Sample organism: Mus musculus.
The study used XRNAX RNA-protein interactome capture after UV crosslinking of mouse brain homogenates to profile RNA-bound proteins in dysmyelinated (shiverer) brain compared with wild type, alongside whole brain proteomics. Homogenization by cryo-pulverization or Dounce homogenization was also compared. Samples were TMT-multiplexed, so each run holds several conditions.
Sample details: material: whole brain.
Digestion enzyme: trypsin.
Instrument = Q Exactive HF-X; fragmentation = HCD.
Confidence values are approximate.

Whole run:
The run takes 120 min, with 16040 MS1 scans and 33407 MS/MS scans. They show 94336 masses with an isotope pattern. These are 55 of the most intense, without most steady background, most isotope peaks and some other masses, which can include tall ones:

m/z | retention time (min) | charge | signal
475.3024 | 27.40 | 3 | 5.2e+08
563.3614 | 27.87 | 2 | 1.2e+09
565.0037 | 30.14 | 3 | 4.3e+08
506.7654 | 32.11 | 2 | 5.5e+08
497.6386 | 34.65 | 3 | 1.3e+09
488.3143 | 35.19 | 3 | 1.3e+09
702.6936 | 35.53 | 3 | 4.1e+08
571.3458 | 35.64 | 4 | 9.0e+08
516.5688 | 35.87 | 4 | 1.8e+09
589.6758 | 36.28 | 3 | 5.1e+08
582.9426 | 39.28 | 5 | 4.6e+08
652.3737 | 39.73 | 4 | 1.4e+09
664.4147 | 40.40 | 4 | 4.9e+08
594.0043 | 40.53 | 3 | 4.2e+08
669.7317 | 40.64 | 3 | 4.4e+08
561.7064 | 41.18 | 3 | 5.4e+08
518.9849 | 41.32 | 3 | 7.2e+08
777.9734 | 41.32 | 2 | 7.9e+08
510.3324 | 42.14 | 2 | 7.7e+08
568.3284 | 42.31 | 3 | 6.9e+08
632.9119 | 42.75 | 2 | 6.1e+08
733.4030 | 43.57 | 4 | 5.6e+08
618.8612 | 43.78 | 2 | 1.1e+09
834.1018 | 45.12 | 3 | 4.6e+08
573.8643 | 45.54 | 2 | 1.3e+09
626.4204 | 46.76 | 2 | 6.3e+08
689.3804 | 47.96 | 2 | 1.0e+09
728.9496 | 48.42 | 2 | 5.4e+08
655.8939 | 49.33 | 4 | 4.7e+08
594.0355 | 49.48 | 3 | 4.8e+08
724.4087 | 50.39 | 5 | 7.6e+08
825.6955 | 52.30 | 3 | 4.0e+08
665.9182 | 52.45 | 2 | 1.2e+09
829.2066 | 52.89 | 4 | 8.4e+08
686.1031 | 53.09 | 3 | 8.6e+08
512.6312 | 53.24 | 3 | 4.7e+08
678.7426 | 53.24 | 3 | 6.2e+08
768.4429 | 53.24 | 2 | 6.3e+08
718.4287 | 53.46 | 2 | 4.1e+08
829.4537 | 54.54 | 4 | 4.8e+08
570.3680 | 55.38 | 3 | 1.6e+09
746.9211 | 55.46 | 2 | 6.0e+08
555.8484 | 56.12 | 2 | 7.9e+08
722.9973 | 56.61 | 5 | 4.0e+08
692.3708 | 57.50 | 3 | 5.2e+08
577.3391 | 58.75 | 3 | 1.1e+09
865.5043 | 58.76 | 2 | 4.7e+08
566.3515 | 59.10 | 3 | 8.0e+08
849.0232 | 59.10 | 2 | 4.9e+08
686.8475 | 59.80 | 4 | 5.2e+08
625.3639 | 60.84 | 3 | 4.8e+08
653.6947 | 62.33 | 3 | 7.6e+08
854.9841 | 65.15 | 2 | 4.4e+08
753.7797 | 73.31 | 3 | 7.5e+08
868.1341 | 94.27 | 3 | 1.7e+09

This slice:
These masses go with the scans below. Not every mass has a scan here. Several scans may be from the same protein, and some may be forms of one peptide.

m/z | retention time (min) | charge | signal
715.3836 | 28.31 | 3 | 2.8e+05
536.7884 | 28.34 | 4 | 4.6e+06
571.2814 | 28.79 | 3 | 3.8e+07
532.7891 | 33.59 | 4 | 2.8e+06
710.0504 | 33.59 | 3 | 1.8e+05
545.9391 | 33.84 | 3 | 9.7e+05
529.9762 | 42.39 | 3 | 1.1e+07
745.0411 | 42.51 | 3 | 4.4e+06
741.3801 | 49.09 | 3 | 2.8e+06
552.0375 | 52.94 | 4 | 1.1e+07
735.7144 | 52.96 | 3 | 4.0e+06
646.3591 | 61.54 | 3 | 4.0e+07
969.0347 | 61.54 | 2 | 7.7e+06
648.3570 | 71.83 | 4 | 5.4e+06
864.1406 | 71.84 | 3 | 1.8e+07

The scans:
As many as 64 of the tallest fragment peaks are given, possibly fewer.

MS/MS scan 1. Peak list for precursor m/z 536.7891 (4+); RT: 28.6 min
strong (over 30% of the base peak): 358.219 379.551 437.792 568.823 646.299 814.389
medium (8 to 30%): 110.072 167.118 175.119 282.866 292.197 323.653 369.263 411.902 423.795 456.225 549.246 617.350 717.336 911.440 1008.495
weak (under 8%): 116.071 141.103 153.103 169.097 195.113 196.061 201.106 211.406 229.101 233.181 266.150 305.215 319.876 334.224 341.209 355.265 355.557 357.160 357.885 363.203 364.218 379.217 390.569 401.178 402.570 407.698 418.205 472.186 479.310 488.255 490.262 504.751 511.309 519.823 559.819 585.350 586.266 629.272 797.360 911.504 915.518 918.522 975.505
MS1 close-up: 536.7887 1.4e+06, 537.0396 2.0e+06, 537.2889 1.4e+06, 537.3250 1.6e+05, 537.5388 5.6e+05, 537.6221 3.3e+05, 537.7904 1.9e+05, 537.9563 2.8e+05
Matches:
1. (tmtpro)-K(tmtpro)HM(ox)DPPPAPMQDR (prob. 0.99)
Source protein: Microtubule-associated protein 1B (Map1b, P14873)
Ions assigned:
| m/z | ion |
|---|---|
| 175.119 | y1 |
| 418.205 | y3 |
| 549.246 | y4 |
| 646.299 | y5 |
| 323.653 | y5²⁺ |
| 717.336 | y6 |
| 814.389 | y7 |
| 407.698 | y7²⁺ |
| 911.440 | y8 |
| 456.225 | y8²⁺ |
| 1008.495 | y9 |
| 504.751 | y9²⁺ |
| 369.263 | b1²⁺ |
| 437.792 | b2²⁺ |
| 292.197 | b2³⁺ |
| 511.309 | b3²⁺ |
| 341.209 | b3³⁺ |
| 568.823 | b4²⁺ |
| 379.551 | b4³⁺ |
| 617.350 | b5²⁺ |
| 411.902 | b5³⁺ |
| 401.178 | y3-NH3 |
| 629.272 | y5-NH3 |
| 797.360 | y7-NH3 |
| 559.819 | b4-H2O²⁺ |
| 141.103 | int(PA-CO) |
| 167.118 | int(PP-CO) |
| 169.097 | int(PA) |
| 195.113 | int(PP) |
| 201.106 | int(PM-CO) |
| 229.101 | int(PM) |
| 266.150 | int(PPA) |
| 357.160 | int(PMQ) |
| 363.203 | int(PPPA) |
| 472.186 | int(PMQD) |
| 110.072 | imm H |
| 305.215 | whole tag |

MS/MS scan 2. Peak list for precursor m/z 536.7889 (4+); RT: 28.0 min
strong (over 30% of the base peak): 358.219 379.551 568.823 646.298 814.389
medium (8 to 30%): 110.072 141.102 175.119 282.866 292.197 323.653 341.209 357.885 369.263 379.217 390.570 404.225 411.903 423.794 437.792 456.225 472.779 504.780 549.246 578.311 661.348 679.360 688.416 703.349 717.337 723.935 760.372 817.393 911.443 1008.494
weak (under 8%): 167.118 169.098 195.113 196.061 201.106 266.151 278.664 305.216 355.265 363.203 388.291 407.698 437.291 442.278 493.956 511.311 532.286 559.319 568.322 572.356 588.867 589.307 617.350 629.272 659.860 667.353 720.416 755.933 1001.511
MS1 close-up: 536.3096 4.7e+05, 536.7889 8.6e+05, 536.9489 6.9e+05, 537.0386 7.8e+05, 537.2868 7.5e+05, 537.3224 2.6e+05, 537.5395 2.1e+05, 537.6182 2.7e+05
Same precursor as scan 1. Recurring here: that scan's y5, y5²⁺, y6, y7, y7²⁺, y8, y8²⁺ and y9.
Matches:
1. (tmtpro)-K(tmtpro)HM(ox)DPPPAPMQDR (prob. 0.99)
Source protein: Microtubule-associated protein 1B (Map1b, P14873)
Ions assigned:
| m/z | ion |
|---|---|
| 175.119 | y1 |
| 549.246 | y4 |
| 646.298 | y5 |
| 323.653 | y5²⁺ |
| 717.337 | y6 |
| 814.389 | y7 |
| 407.698 | y7²⁺ |
| 911.443 | y8 |
| 456.225 | y8²⁺ |
| 1008.494 | y9 |
| 369.263 | b1²⁺ |
| 437.792 | b2²⁺ |
| 292.197 | b2³⁺ |
| 511.311 | b3²⁺ |
| 341.209 | b3³⁺ |
| 568.823 | b4²⁺ |
| 379.551 | b4³⁺ |
| 617.350 | b5²⁺ |
| 411.903 | b5³⁺ |
| 629.272 | y5-NH3 |
| 532.286 | precursor-H2O⁴⁺ |
| 141.102 | int(PA-CO) |
| 167.118 | int(PP-CO) |
| 169.098 | int(PA) |
| 195.113 | int(PP) |
| 266.151 | int(PPA) |
| 363.203 | int(PPPA) |
| 110.072 | imm H |
| 305.216 | whole tag |

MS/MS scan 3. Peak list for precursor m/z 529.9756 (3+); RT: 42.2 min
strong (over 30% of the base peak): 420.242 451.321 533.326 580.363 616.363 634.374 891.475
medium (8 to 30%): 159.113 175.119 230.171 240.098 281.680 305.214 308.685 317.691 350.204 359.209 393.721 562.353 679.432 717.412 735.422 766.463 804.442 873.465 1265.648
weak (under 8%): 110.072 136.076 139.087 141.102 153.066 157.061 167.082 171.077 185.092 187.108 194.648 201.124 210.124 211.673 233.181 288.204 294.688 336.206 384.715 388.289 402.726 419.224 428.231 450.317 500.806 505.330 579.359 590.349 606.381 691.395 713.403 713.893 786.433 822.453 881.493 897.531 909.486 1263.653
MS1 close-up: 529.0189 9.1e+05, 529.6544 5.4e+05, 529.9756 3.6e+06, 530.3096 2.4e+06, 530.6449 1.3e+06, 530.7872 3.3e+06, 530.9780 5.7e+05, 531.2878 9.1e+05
Matches:
1. (tmtpro)-DLTTSSVEK(tmtpro) (prob. 0.99)
Source protein: Microtubule-associated protein 1B (Map1b, P14873)
Ions assigned:
| m/z | ion |
|---|---|
| 451.321 | y1 |
| 580.363 | y2 |
| 679.432 | y3 |
| 766.463 | y4 |
| 420.242 | b1 |
| 533.326 | b2 |
| 634.374 | b3 |
| 735.422 | b4 |
| 822.453 | b5 |
| 909.486 | b6 |
| 562.353 | y2-H2O |
| 281.680 | y2-H2O²⁺ |
| 616.363 | b3-H2O |
| 717.412 | b4-H2O |
| 804.442 | b5-H2O |
| 891.475 | b6-H2O |
| 505.330 | a2 |
| 606.381 | a3 |
| 881.493 | a6 |
| 159.113 | int(SV-CO) |
| 187.108 | int(SV) |
| 305.214 | whole tag |

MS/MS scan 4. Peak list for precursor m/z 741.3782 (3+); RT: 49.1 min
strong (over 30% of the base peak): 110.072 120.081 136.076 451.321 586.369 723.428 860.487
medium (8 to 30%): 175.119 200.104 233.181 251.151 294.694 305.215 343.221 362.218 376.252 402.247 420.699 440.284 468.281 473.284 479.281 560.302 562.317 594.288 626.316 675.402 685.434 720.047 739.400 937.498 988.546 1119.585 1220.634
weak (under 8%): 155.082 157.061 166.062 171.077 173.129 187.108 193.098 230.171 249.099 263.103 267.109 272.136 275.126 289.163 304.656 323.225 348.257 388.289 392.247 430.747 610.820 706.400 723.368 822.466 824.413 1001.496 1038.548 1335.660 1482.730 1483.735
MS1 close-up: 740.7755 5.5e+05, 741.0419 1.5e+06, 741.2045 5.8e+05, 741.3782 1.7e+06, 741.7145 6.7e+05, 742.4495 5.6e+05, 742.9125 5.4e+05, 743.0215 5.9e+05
Matches:
1. (tmtpro)-SSM(ox)LFDTMQHHLALNR at M+1 (prob. 0.99)
Source protein: Microtubule-associated protein 1B (Map1b, P14873)
Ions assigned:
| m/z | ion |
|---|---|
| 175.119 | y1 |
| 289.163 | y2 |
| 402.247 | y3 |
| 473.284 | y4 |
| 586.369 | y5 |
| 723.428 | y6 |
| 362.218 | y6²⁺ |
| 860.487 | y7 |
| 430.747 | y7²⁺ |
| 988.546 | y8 |
| 1119.585 | y9 |
| 560.302 | y9²⁺ |
| 1220.634 | y10 |
| 610.820 | y10²⁺ |
| 1335.660 | y11 |
| 1482.730 | y12 |
| 392.247 | b1 |
| 479.281 | b2 |
| 626.316 | b3 |
| 739.400 | b4 |
| 1001.496 | b6 |
| 272.136 | y2-NH3 |
| 706.400 | y6-NH3 |
| 562.317 | b3-CH4SO |
| 675.402 | b4-CH4SO |
| 822.466 | b5-CH4SO |
| 937.498 | b6-CH4SO |
| 1038.548 | b7-CH4SO |
| 251.151 | int(HL) |
| 263.103 | int(FD) |
| 275.126 | int(HH) |
| 110.072 | imm H |
| 120.081 | imm F |
| 305.215 | whole tag |
| 1483.735 | y12+i |

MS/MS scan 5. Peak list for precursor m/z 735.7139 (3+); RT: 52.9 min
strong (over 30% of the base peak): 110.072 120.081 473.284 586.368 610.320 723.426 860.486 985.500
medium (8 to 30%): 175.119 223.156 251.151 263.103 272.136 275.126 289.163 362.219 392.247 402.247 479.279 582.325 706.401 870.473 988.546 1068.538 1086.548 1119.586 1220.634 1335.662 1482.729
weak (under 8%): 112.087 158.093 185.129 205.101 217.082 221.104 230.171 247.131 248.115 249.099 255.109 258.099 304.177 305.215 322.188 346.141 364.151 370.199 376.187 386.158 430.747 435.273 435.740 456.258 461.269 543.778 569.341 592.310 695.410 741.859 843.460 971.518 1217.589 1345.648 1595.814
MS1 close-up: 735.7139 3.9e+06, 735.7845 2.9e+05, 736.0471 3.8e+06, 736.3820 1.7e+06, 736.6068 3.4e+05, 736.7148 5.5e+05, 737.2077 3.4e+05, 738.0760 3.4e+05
Matches:
1. (tmtpro)-SSMLFDTMQHHLALNR (prob. 0.99)
Source protein: Microtubule-associated protein 1B (Map1b, P14873)
Ions assigned:
| m/z | ion |
|---|---|
| 175.119 | y1 |
| 289.163 | y2 |
| 402.247 | y3 |
| 473.284 | y4 |
| 586.368 | y5 |
| 723.426 | y6 |
| 362.219 | y6²⁺ |
| 860.486 | y7 |
| 430.747 | y7²⁺ |
| 988.546 | y8 |
| 1119.586 | y9 |
| 1220.634 | y10 |
| 1335.662 | y11 |
| 1595.814 | y13 |
| 392.247 | b1 |
| 479.279 | b2 |
| 610.320 | b3 |
| 870.473 | b5 |
| 985.500 | b6 |
| 1086.548 | b7 |
| 1217.589 | b8 |
| 1345.648 | b9 |
| 741.859 | b10²⁺ |
| 158.093 | y1-NH3 |
| 272.136 | y2-NH3 |
| 456.258 | y4-NH3 |
| 569.341 | y5-NH3 |
| 706.401 | y6-NH3 |
| 843.460 | y7-NH3 |
| 971.518 | y8-NH3 |
| 461.269 | b2-H2O |
| 592.310 | b3-H2O |
| 1068.538 | b7-H2O |
| 582.325 | a3 |
| 185.129 | int(LA) |
| 217.082 | int(DT) |
| 223.156 | int(HL-CO) |
| 247.131 | int(HH-CO) |
| 251.151 | int(HL) |
| 263.103 | int(FD) |
| 275.126 | int(HH) |
| 322.188 | int(HLA) |
| 346.141 | int(FDT-H2O) |
| 364.151 | int(FDT) |
| 376.187 | int(LFD) |
| 435.273 | int(HLAL) |
| 110.072 | imm H |
| 112.087 | imm R-NH3 |
| 120.081 | imm F |
| 305.215 | whole tag |

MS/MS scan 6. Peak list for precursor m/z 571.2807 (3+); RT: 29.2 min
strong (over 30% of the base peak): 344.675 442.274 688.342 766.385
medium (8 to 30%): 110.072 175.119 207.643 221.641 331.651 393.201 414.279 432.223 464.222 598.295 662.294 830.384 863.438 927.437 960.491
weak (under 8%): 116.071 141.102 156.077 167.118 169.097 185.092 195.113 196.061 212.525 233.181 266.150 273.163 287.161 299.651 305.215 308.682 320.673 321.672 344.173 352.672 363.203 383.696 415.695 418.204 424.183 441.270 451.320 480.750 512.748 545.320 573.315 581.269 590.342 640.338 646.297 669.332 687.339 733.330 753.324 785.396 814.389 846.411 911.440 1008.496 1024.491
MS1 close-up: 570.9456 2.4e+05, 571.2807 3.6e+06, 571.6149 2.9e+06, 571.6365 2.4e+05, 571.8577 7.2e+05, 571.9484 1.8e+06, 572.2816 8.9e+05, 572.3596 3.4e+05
Against scan 1, this peptide measures about 432.31 Da lighter. The peaks in common include scan 1's y1 and y3. Shifted by that mass, divided by the ion's charge: scan 1's b2²⁺ to 221.641 (b1²⁺ here).
Matches:
1. (tmtpro)-HMDPPPAPM(ox)QDR (prob. 0.99)
Source protein: Microtubule-associated protein 1B (Map1b, P14873)
Ions assigned:
| m/z | ion |
|---|---|
| 175.119 | y1 |
| 418.204 | y3 |
| 662.294 | y5 |
| 331.651 | y5²⁺ |
| 733.330 | y6 |
| 830.384 | y7 |
| 415.695 | y7²⁺ |
| 927.437 | y8 |
| 464.222 | y8²⁺ |
| 1024.491 | y9 |
| 512.748 | y9²⁺ |
| 442.274 | b1 |
| 221.641 | b1²⁺ |
| 573.315 | b2 |
| 287.161 | b2²⁺ |
| 688.342 | b3 |
| 344.675 | b3²⁺ |
| 785.396 | b4 |
| 393.201 | b4²⁺ |
| 598.295 | y5-CH4SO |
| 299.651 | y5-CH4SO²⁺ |
| 669.332 | y6-CH4SO |
| 766.385 | y7-CH4SO |
| 383.696 | y7-CH4SO²⁺ |
| 863.438 | y8-CH4SO |
| 432.223 | y8-CH4SO²⁺ |
| 960.491 | y9-CH4SO |
| 480.750 | y9-CH4SO²⁺ |
| 414.279 | a1 |
| 545.320 | a2 |
| 141.102 | int(PA-CO) |
| 167.118 | int(PP-CO) |
| 169.097 | int(PA) |
| 195.113 | int(PP) |
| 266.150 | int(PPA) |
| 363.203 | int(PPPA) |
| 110.072 | imm H |
| 305.215 | whole tag |

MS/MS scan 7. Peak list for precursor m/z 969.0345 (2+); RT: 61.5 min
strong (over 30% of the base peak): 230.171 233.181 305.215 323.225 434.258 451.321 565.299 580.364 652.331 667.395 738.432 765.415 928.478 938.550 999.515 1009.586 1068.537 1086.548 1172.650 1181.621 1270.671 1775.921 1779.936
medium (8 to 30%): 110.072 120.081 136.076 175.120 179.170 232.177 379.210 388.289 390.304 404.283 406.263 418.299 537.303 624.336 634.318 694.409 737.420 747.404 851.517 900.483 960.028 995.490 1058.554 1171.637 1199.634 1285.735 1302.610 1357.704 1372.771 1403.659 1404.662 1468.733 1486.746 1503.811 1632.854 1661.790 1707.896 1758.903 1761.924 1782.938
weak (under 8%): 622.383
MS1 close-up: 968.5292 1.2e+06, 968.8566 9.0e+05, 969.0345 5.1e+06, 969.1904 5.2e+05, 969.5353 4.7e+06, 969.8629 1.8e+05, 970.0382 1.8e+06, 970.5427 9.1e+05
Matches:
1. (tmtpro)-EMSLYASLASEK(tmtpro) (prob. 0.99)
Source protein: Microtubule-associated protein 1B (Map1b, P14873)
Ions assigned:
| m/z | ion |
|---|---|
| 451.321 | y1 |
| 580.364 | y2 |
| 667.395 | y3 |
| 738.432 | y4 |
| 851.517 | y5 |
| 938.550 | y6 |
| 1009.586 | y7 |
| 1172.650 | y8 |
| 1285.735 | y9 |
| 1372.771 | y10 |
| 1503.811 | y11 |
| 434.258 | b1 |
| 565.299 | b2 |
| 652.331 | b3 |
| 765.415 | b4 |
| 928.478 | b5 |
| 999.515 | b6 |
| 1086.548 | b7 |
| 1199.634 | b8 |
| 1270.671 | b9 |
| 1357.704 | b10 |
| 1486.746 | b11 |
| 634.318 | b3-H2O |
| 747.404 | b4-H2O |
| 1068.537 | b7-H2O |
| 1181.621 | b8-H2O |
| 1468.733 | b11-H2O |
| 406.263 | a1 |
| 537.303 | a2 |
| 624.336 | a3 |
| 737.420 | a4 |
| 900.483 | a5 |
| 1058.554 | a7 |
| 1171.637 | a8 |
| 960.028 | precursor-H2O²⁺ |
| 136.076 | imm Y |
| 305.215 | whole tag |

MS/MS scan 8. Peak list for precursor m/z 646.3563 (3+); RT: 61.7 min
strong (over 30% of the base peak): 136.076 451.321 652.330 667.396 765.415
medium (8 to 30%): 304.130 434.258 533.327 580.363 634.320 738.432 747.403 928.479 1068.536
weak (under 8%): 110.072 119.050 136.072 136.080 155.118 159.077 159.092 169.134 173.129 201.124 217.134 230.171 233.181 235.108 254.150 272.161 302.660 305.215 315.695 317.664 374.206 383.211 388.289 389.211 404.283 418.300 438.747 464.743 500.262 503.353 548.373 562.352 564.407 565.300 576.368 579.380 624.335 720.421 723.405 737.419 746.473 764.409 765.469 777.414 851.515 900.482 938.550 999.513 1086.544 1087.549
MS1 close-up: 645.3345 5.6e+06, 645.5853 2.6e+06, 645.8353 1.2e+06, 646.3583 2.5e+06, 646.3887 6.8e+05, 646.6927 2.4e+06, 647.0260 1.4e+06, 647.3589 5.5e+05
The same neutral mass as scan 7, at another charge and at about the same time. Shared peaks include that scan's b6, b7, y1, y2, y3, y4, y5 and y6.
Matches:
1. (tmtpro)-EMSLYASLASEK(tmtpro) (prob. 0.99)
Source protein: Microtubule-associated protein 1B (Map1b, P14873)
Ions assigned:
| m/z | ion |
|---|---|
| 451.321 | y1 |
| 580.363 | y2 |
| 667.396 | y3 |
| 738.432 | y4 |
| 851.515 | y5 |
| 938.550 | y6 |
| 434.258 | b1 |
| 565.300 | b2 |
| 652.330 | b3 |
| 765.415 | b4 |
| 928.479 | b5 |
| 999.513 | b6 |
| 1086.544 | b7 |
| 562.352 | y2-H2O |
| 720.421 | y4-H2O |
| 634.320 | b3-H2O |
| 747.403 | b4-H2O |
| 1068.536 | b7-H2O |
| 624.335 | a3 |
| 737.419 | a4 |
| 900.482 | a5 |
| 159.077 | int(AS) |
| 173.129 | int(SL-CO) |
| 201.124 | int(SL) |
| 235.108 | int(YA) |
| 254.150 | int(ASL-H2O) |
| 272.161 | int(ASL) |
| 136.076 | imm Y |
| 305.215 | whole tag |
| 1087.549 | b7+i |

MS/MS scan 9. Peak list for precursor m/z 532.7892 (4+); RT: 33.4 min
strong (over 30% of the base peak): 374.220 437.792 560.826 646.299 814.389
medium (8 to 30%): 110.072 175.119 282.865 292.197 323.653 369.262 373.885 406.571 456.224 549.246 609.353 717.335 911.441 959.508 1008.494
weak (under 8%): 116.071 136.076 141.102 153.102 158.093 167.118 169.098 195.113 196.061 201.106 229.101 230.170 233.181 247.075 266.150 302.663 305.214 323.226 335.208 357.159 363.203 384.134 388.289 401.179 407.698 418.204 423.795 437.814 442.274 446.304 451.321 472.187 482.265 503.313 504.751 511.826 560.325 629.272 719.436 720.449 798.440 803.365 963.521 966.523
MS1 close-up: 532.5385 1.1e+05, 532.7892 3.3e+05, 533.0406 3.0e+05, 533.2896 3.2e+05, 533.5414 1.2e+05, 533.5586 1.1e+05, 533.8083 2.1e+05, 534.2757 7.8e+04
Compared with scan 2, the neutral mass is about 16.00 Da lighter. Shared peaks include that scan's y5, y5²⁺, y6, y7, y7²⁺, y8, y8²⁺ and y9. Shifted by that mass, divided by the ion's charge: scan 2's b3²⁺ to 503.313, b4²⁺ to 560.826, b4³⁺ to 374.220, b5²⁺ to 609.353, b5³⁺ to 406.571.
Matches:
1. (tmtpro)-K(tmtpro)HMDPPPAPMQDR (prob. 0.99)
Source protein: Microtubule-associated protein 1B (Map1b, P14873)
Ions assigned:
| m/z | ion |
|---|---|
| 175.119 | y1 |
| 418.204 | y3 |
| 549.246 | y4 |
| 646.299 | y5 |
| 323.653 | y5²⁺ |
| 717.335 | y6 |
| 814.389 | y7 |
| 407.698 | y7²⁺ |
| 911.441 | y8 |
| 456.224 | y8²⁺ |
| 1008.494 | y9 |
| 504.751 | y9²⁺ |
| 369.262 | b1²⁺ |
| 437.792 | b2²⁺ |
| 292.197 | b2³⁺ |
| 503.313 | b3²⁺ |
| 560.826 | b4²⁺ |
| 374.220 | b4³⁺ |
| 609.353 | b5²⁺ |
| 406.571 | b5³⁺ |
| 158.093 | y1-NH3 |
| 401.179 | y3-NH3 |
| 629.272 | y5-NH3 |
| 141.102 | int(PA-CO) |
| 167.118 | int(PP-CO) |
| 169.098 | int(PA) |
| 195.113 | int(PP) |
| 201.106 | int(PM-CO) |
| 229.101 | int(PM) |
| 247.075 | int(MD) |
| 266.150 | int(PPA) |
| 357.159 | int(PMQ) |
| 363.203 | int(PPPA) |
| 384.134 | int(HMD) |
| 472.187 | int(PMQD) |
| 110.072 | imm H |
| 305.214 | whole tag |

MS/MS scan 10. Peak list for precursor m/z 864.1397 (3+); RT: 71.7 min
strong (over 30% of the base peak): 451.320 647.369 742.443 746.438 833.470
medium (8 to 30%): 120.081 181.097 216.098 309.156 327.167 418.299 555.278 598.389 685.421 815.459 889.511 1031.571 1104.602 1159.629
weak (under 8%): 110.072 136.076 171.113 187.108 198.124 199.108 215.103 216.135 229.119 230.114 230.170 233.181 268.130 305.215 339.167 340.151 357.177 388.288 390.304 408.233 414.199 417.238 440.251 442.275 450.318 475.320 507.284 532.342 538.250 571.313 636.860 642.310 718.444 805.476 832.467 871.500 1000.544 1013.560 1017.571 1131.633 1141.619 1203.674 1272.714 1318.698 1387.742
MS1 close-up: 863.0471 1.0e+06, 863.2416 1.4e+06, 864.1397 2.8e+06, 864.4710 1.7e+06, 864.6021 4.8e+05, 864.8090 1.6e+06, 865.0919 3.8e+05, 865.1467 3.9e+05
Matches:
1. (tmtpro)-LGGDVSPTQIDVSQFGSFK(tmtpro) (prob. 0.99)
Source protein: Microtubule-associated protein 1B (Map1b, P14873)
Ions assigned:
| m/z | ion |
|---|---|
| 451.320 | y1 |
| 598.389 | y2 |
| 685.421 | y3 |
| 742.443 | y4 |
| 889.511 | y5 |
| 1017.571 | y6 |
| 1104.602 | y7 |
| 1203.674 | y8 |
| 1318.698 | y9 |
| 418.299 | b1 |
| 475.320 | b2 |
| 532.342 | b3 |
| 647.369 | b4 |
| 746.438 | b5 |
| 833.470 | b6 |
| 1031.571 | b8 |
| 1159.629 | b9 |
| 1272.714 | b10 |
| 1387.742 | b11 |
| 871.500 | y5-H2O |
| 1000.544 | y6-NH3 |
| 815.459 | b6-H2O |
| 1013.560 | b8-H2O |
| 1141.619 | b9-H2O |
| 390.304 | a1 |
| 718.444 | a5 |
| 805.476 | a6 |
| 1131.633 | a9 |
| 171.113 | int(PT-CO) |
| 181.097 | int(PT-H2O) |
| 187.108 | int(VS) |
| 199.108 | int(PT) |
| 215.103 | int(DV) |
| 216.098 | int(SQ) |
| 229.119 | int(ID) |
| 230.114 | int(TQ) |
| 309.156 | int(PTQ-H2O) |
| 327.167 | int(PTQ) |
| 357.177 | int(QID) |
| 414.199 | int(SPTQ) |
| 440.251 | int(PTQI) |
| 555.278 | int(PTQID) |
| 120.081 | imm F |
| 305.215 | whole tag |

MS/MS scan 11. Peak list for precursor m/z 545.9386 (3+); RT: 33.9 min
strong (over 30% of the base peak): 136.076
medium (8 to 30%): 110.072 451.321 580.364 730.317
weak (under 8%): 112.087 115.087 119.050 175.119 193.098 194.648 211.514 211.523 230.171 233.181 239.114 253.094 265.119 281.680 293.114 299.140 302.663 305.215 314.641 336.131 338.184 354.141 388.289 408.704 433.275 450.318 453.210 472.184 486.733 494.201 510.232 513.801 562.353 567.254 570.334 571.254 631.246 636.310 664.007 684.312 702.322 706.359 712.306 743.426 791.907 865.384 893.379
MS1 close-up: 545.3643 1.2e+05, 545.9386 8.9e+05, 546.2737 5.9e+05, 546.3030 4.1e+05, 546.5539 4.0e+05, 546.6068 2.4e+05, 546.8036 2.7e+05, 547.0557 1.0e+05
Matches:
1. THDVGGYYYEK(tmtpro) (prob. 0.99)
Source protein: Microtubule-associated protein 1B (Map1b, P14873)
Ions assigned:
| m/z | ion |
|---|---|
| 451.321 | y1 |
| 580.364 | y2 |
| 743.426 | y3 |
| 239.114 | b2 |
| 354.141 | b3 |
| 453.210 | b4 |
| 510.232 | b5 |
| 567.254 | b6 |
| 730.317 | b7 |
| 893.379 | b8 |
| 562.353 | y2-H2O |
| 281.680 | y2-H2O²⁺ |
| 336.131 | b3-H2O |
| 712.306 | b7-H2O |
| 702.322 | a7 |
| 865.384 | a8 |
| 253.094 | int(HD) |
| 265.119 | int(YE-CO) |
| 293.114 | int(YE) |
| 110.072 | imm H |
| 136.076 | imm Y |
| 305.215 | whole tag |

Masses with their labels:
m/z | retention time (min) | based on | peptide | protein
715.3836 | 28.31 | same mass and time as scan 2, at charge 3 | (tmtpro)-K(tmtpro)HM(ox)DPPPAPMQDR | Map1b
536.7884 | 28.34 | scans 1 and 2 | (tmtpro)-K(tmtpro)HM(ox)DPPPAPMQDR | Map1b
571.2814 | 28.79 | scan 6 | (tmtpro)-HMDPPPAPM(ox)QDR | Map1b
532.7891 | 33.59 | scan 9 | (tmtpro)-K(tmtpro)HMDPPPAPMQDR | Map1b
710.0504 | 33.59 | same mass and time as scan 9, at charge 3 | (tmtpro)-K(tmtpro)HMDPPPAPMQDR | Map1b
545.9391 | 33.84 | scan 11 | THDVGGYYYEK(tmtpro) | Map1b
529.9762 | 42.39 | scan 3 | (tmtpro)-DLTTSSVEK(tmtpro) | Map1b
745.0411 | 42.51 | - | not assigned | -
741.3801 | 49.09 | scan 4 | (tmtpro)-SSM(ox)LFDTMQHHLALNR at M+1 | Map1b
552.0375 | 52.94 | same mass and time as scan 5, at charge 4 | (tmtpro)-SSMLFDTMQHHLALNR | Map1b
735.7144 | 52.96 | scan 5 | (tmtpro)-SSMLFDTMQHHLALNR | Map1b
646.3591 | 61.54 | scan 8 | (tmtpro)-EMSLYASLASEK(tmtpro) | Map1b
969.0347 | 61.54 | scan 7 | (tmtpro)-EMSLYASLASEK(tmtpro) | Map1b
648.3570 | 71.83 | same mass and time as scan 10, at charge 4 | (tmtpro)-LGGDVSPTQIDVSQFGSFK(tmtpro) | Map1b
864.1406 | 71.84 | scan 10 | (tmtpro)-LGGDVSPTQIDVSQFGSFK(tmtpro) | Map1b

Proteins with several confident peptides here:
- Scans 1, 2, 3, 4, 5, 6, 7, 8, 9, 10 and 11: 7 peptides of Microtubule-associated protein 1B (Map1b, P14873). These scans cover residues 1492-1510, 1754-1765, 1830-1854, 1894-1904 and 2192-2204 of its 2464 residues.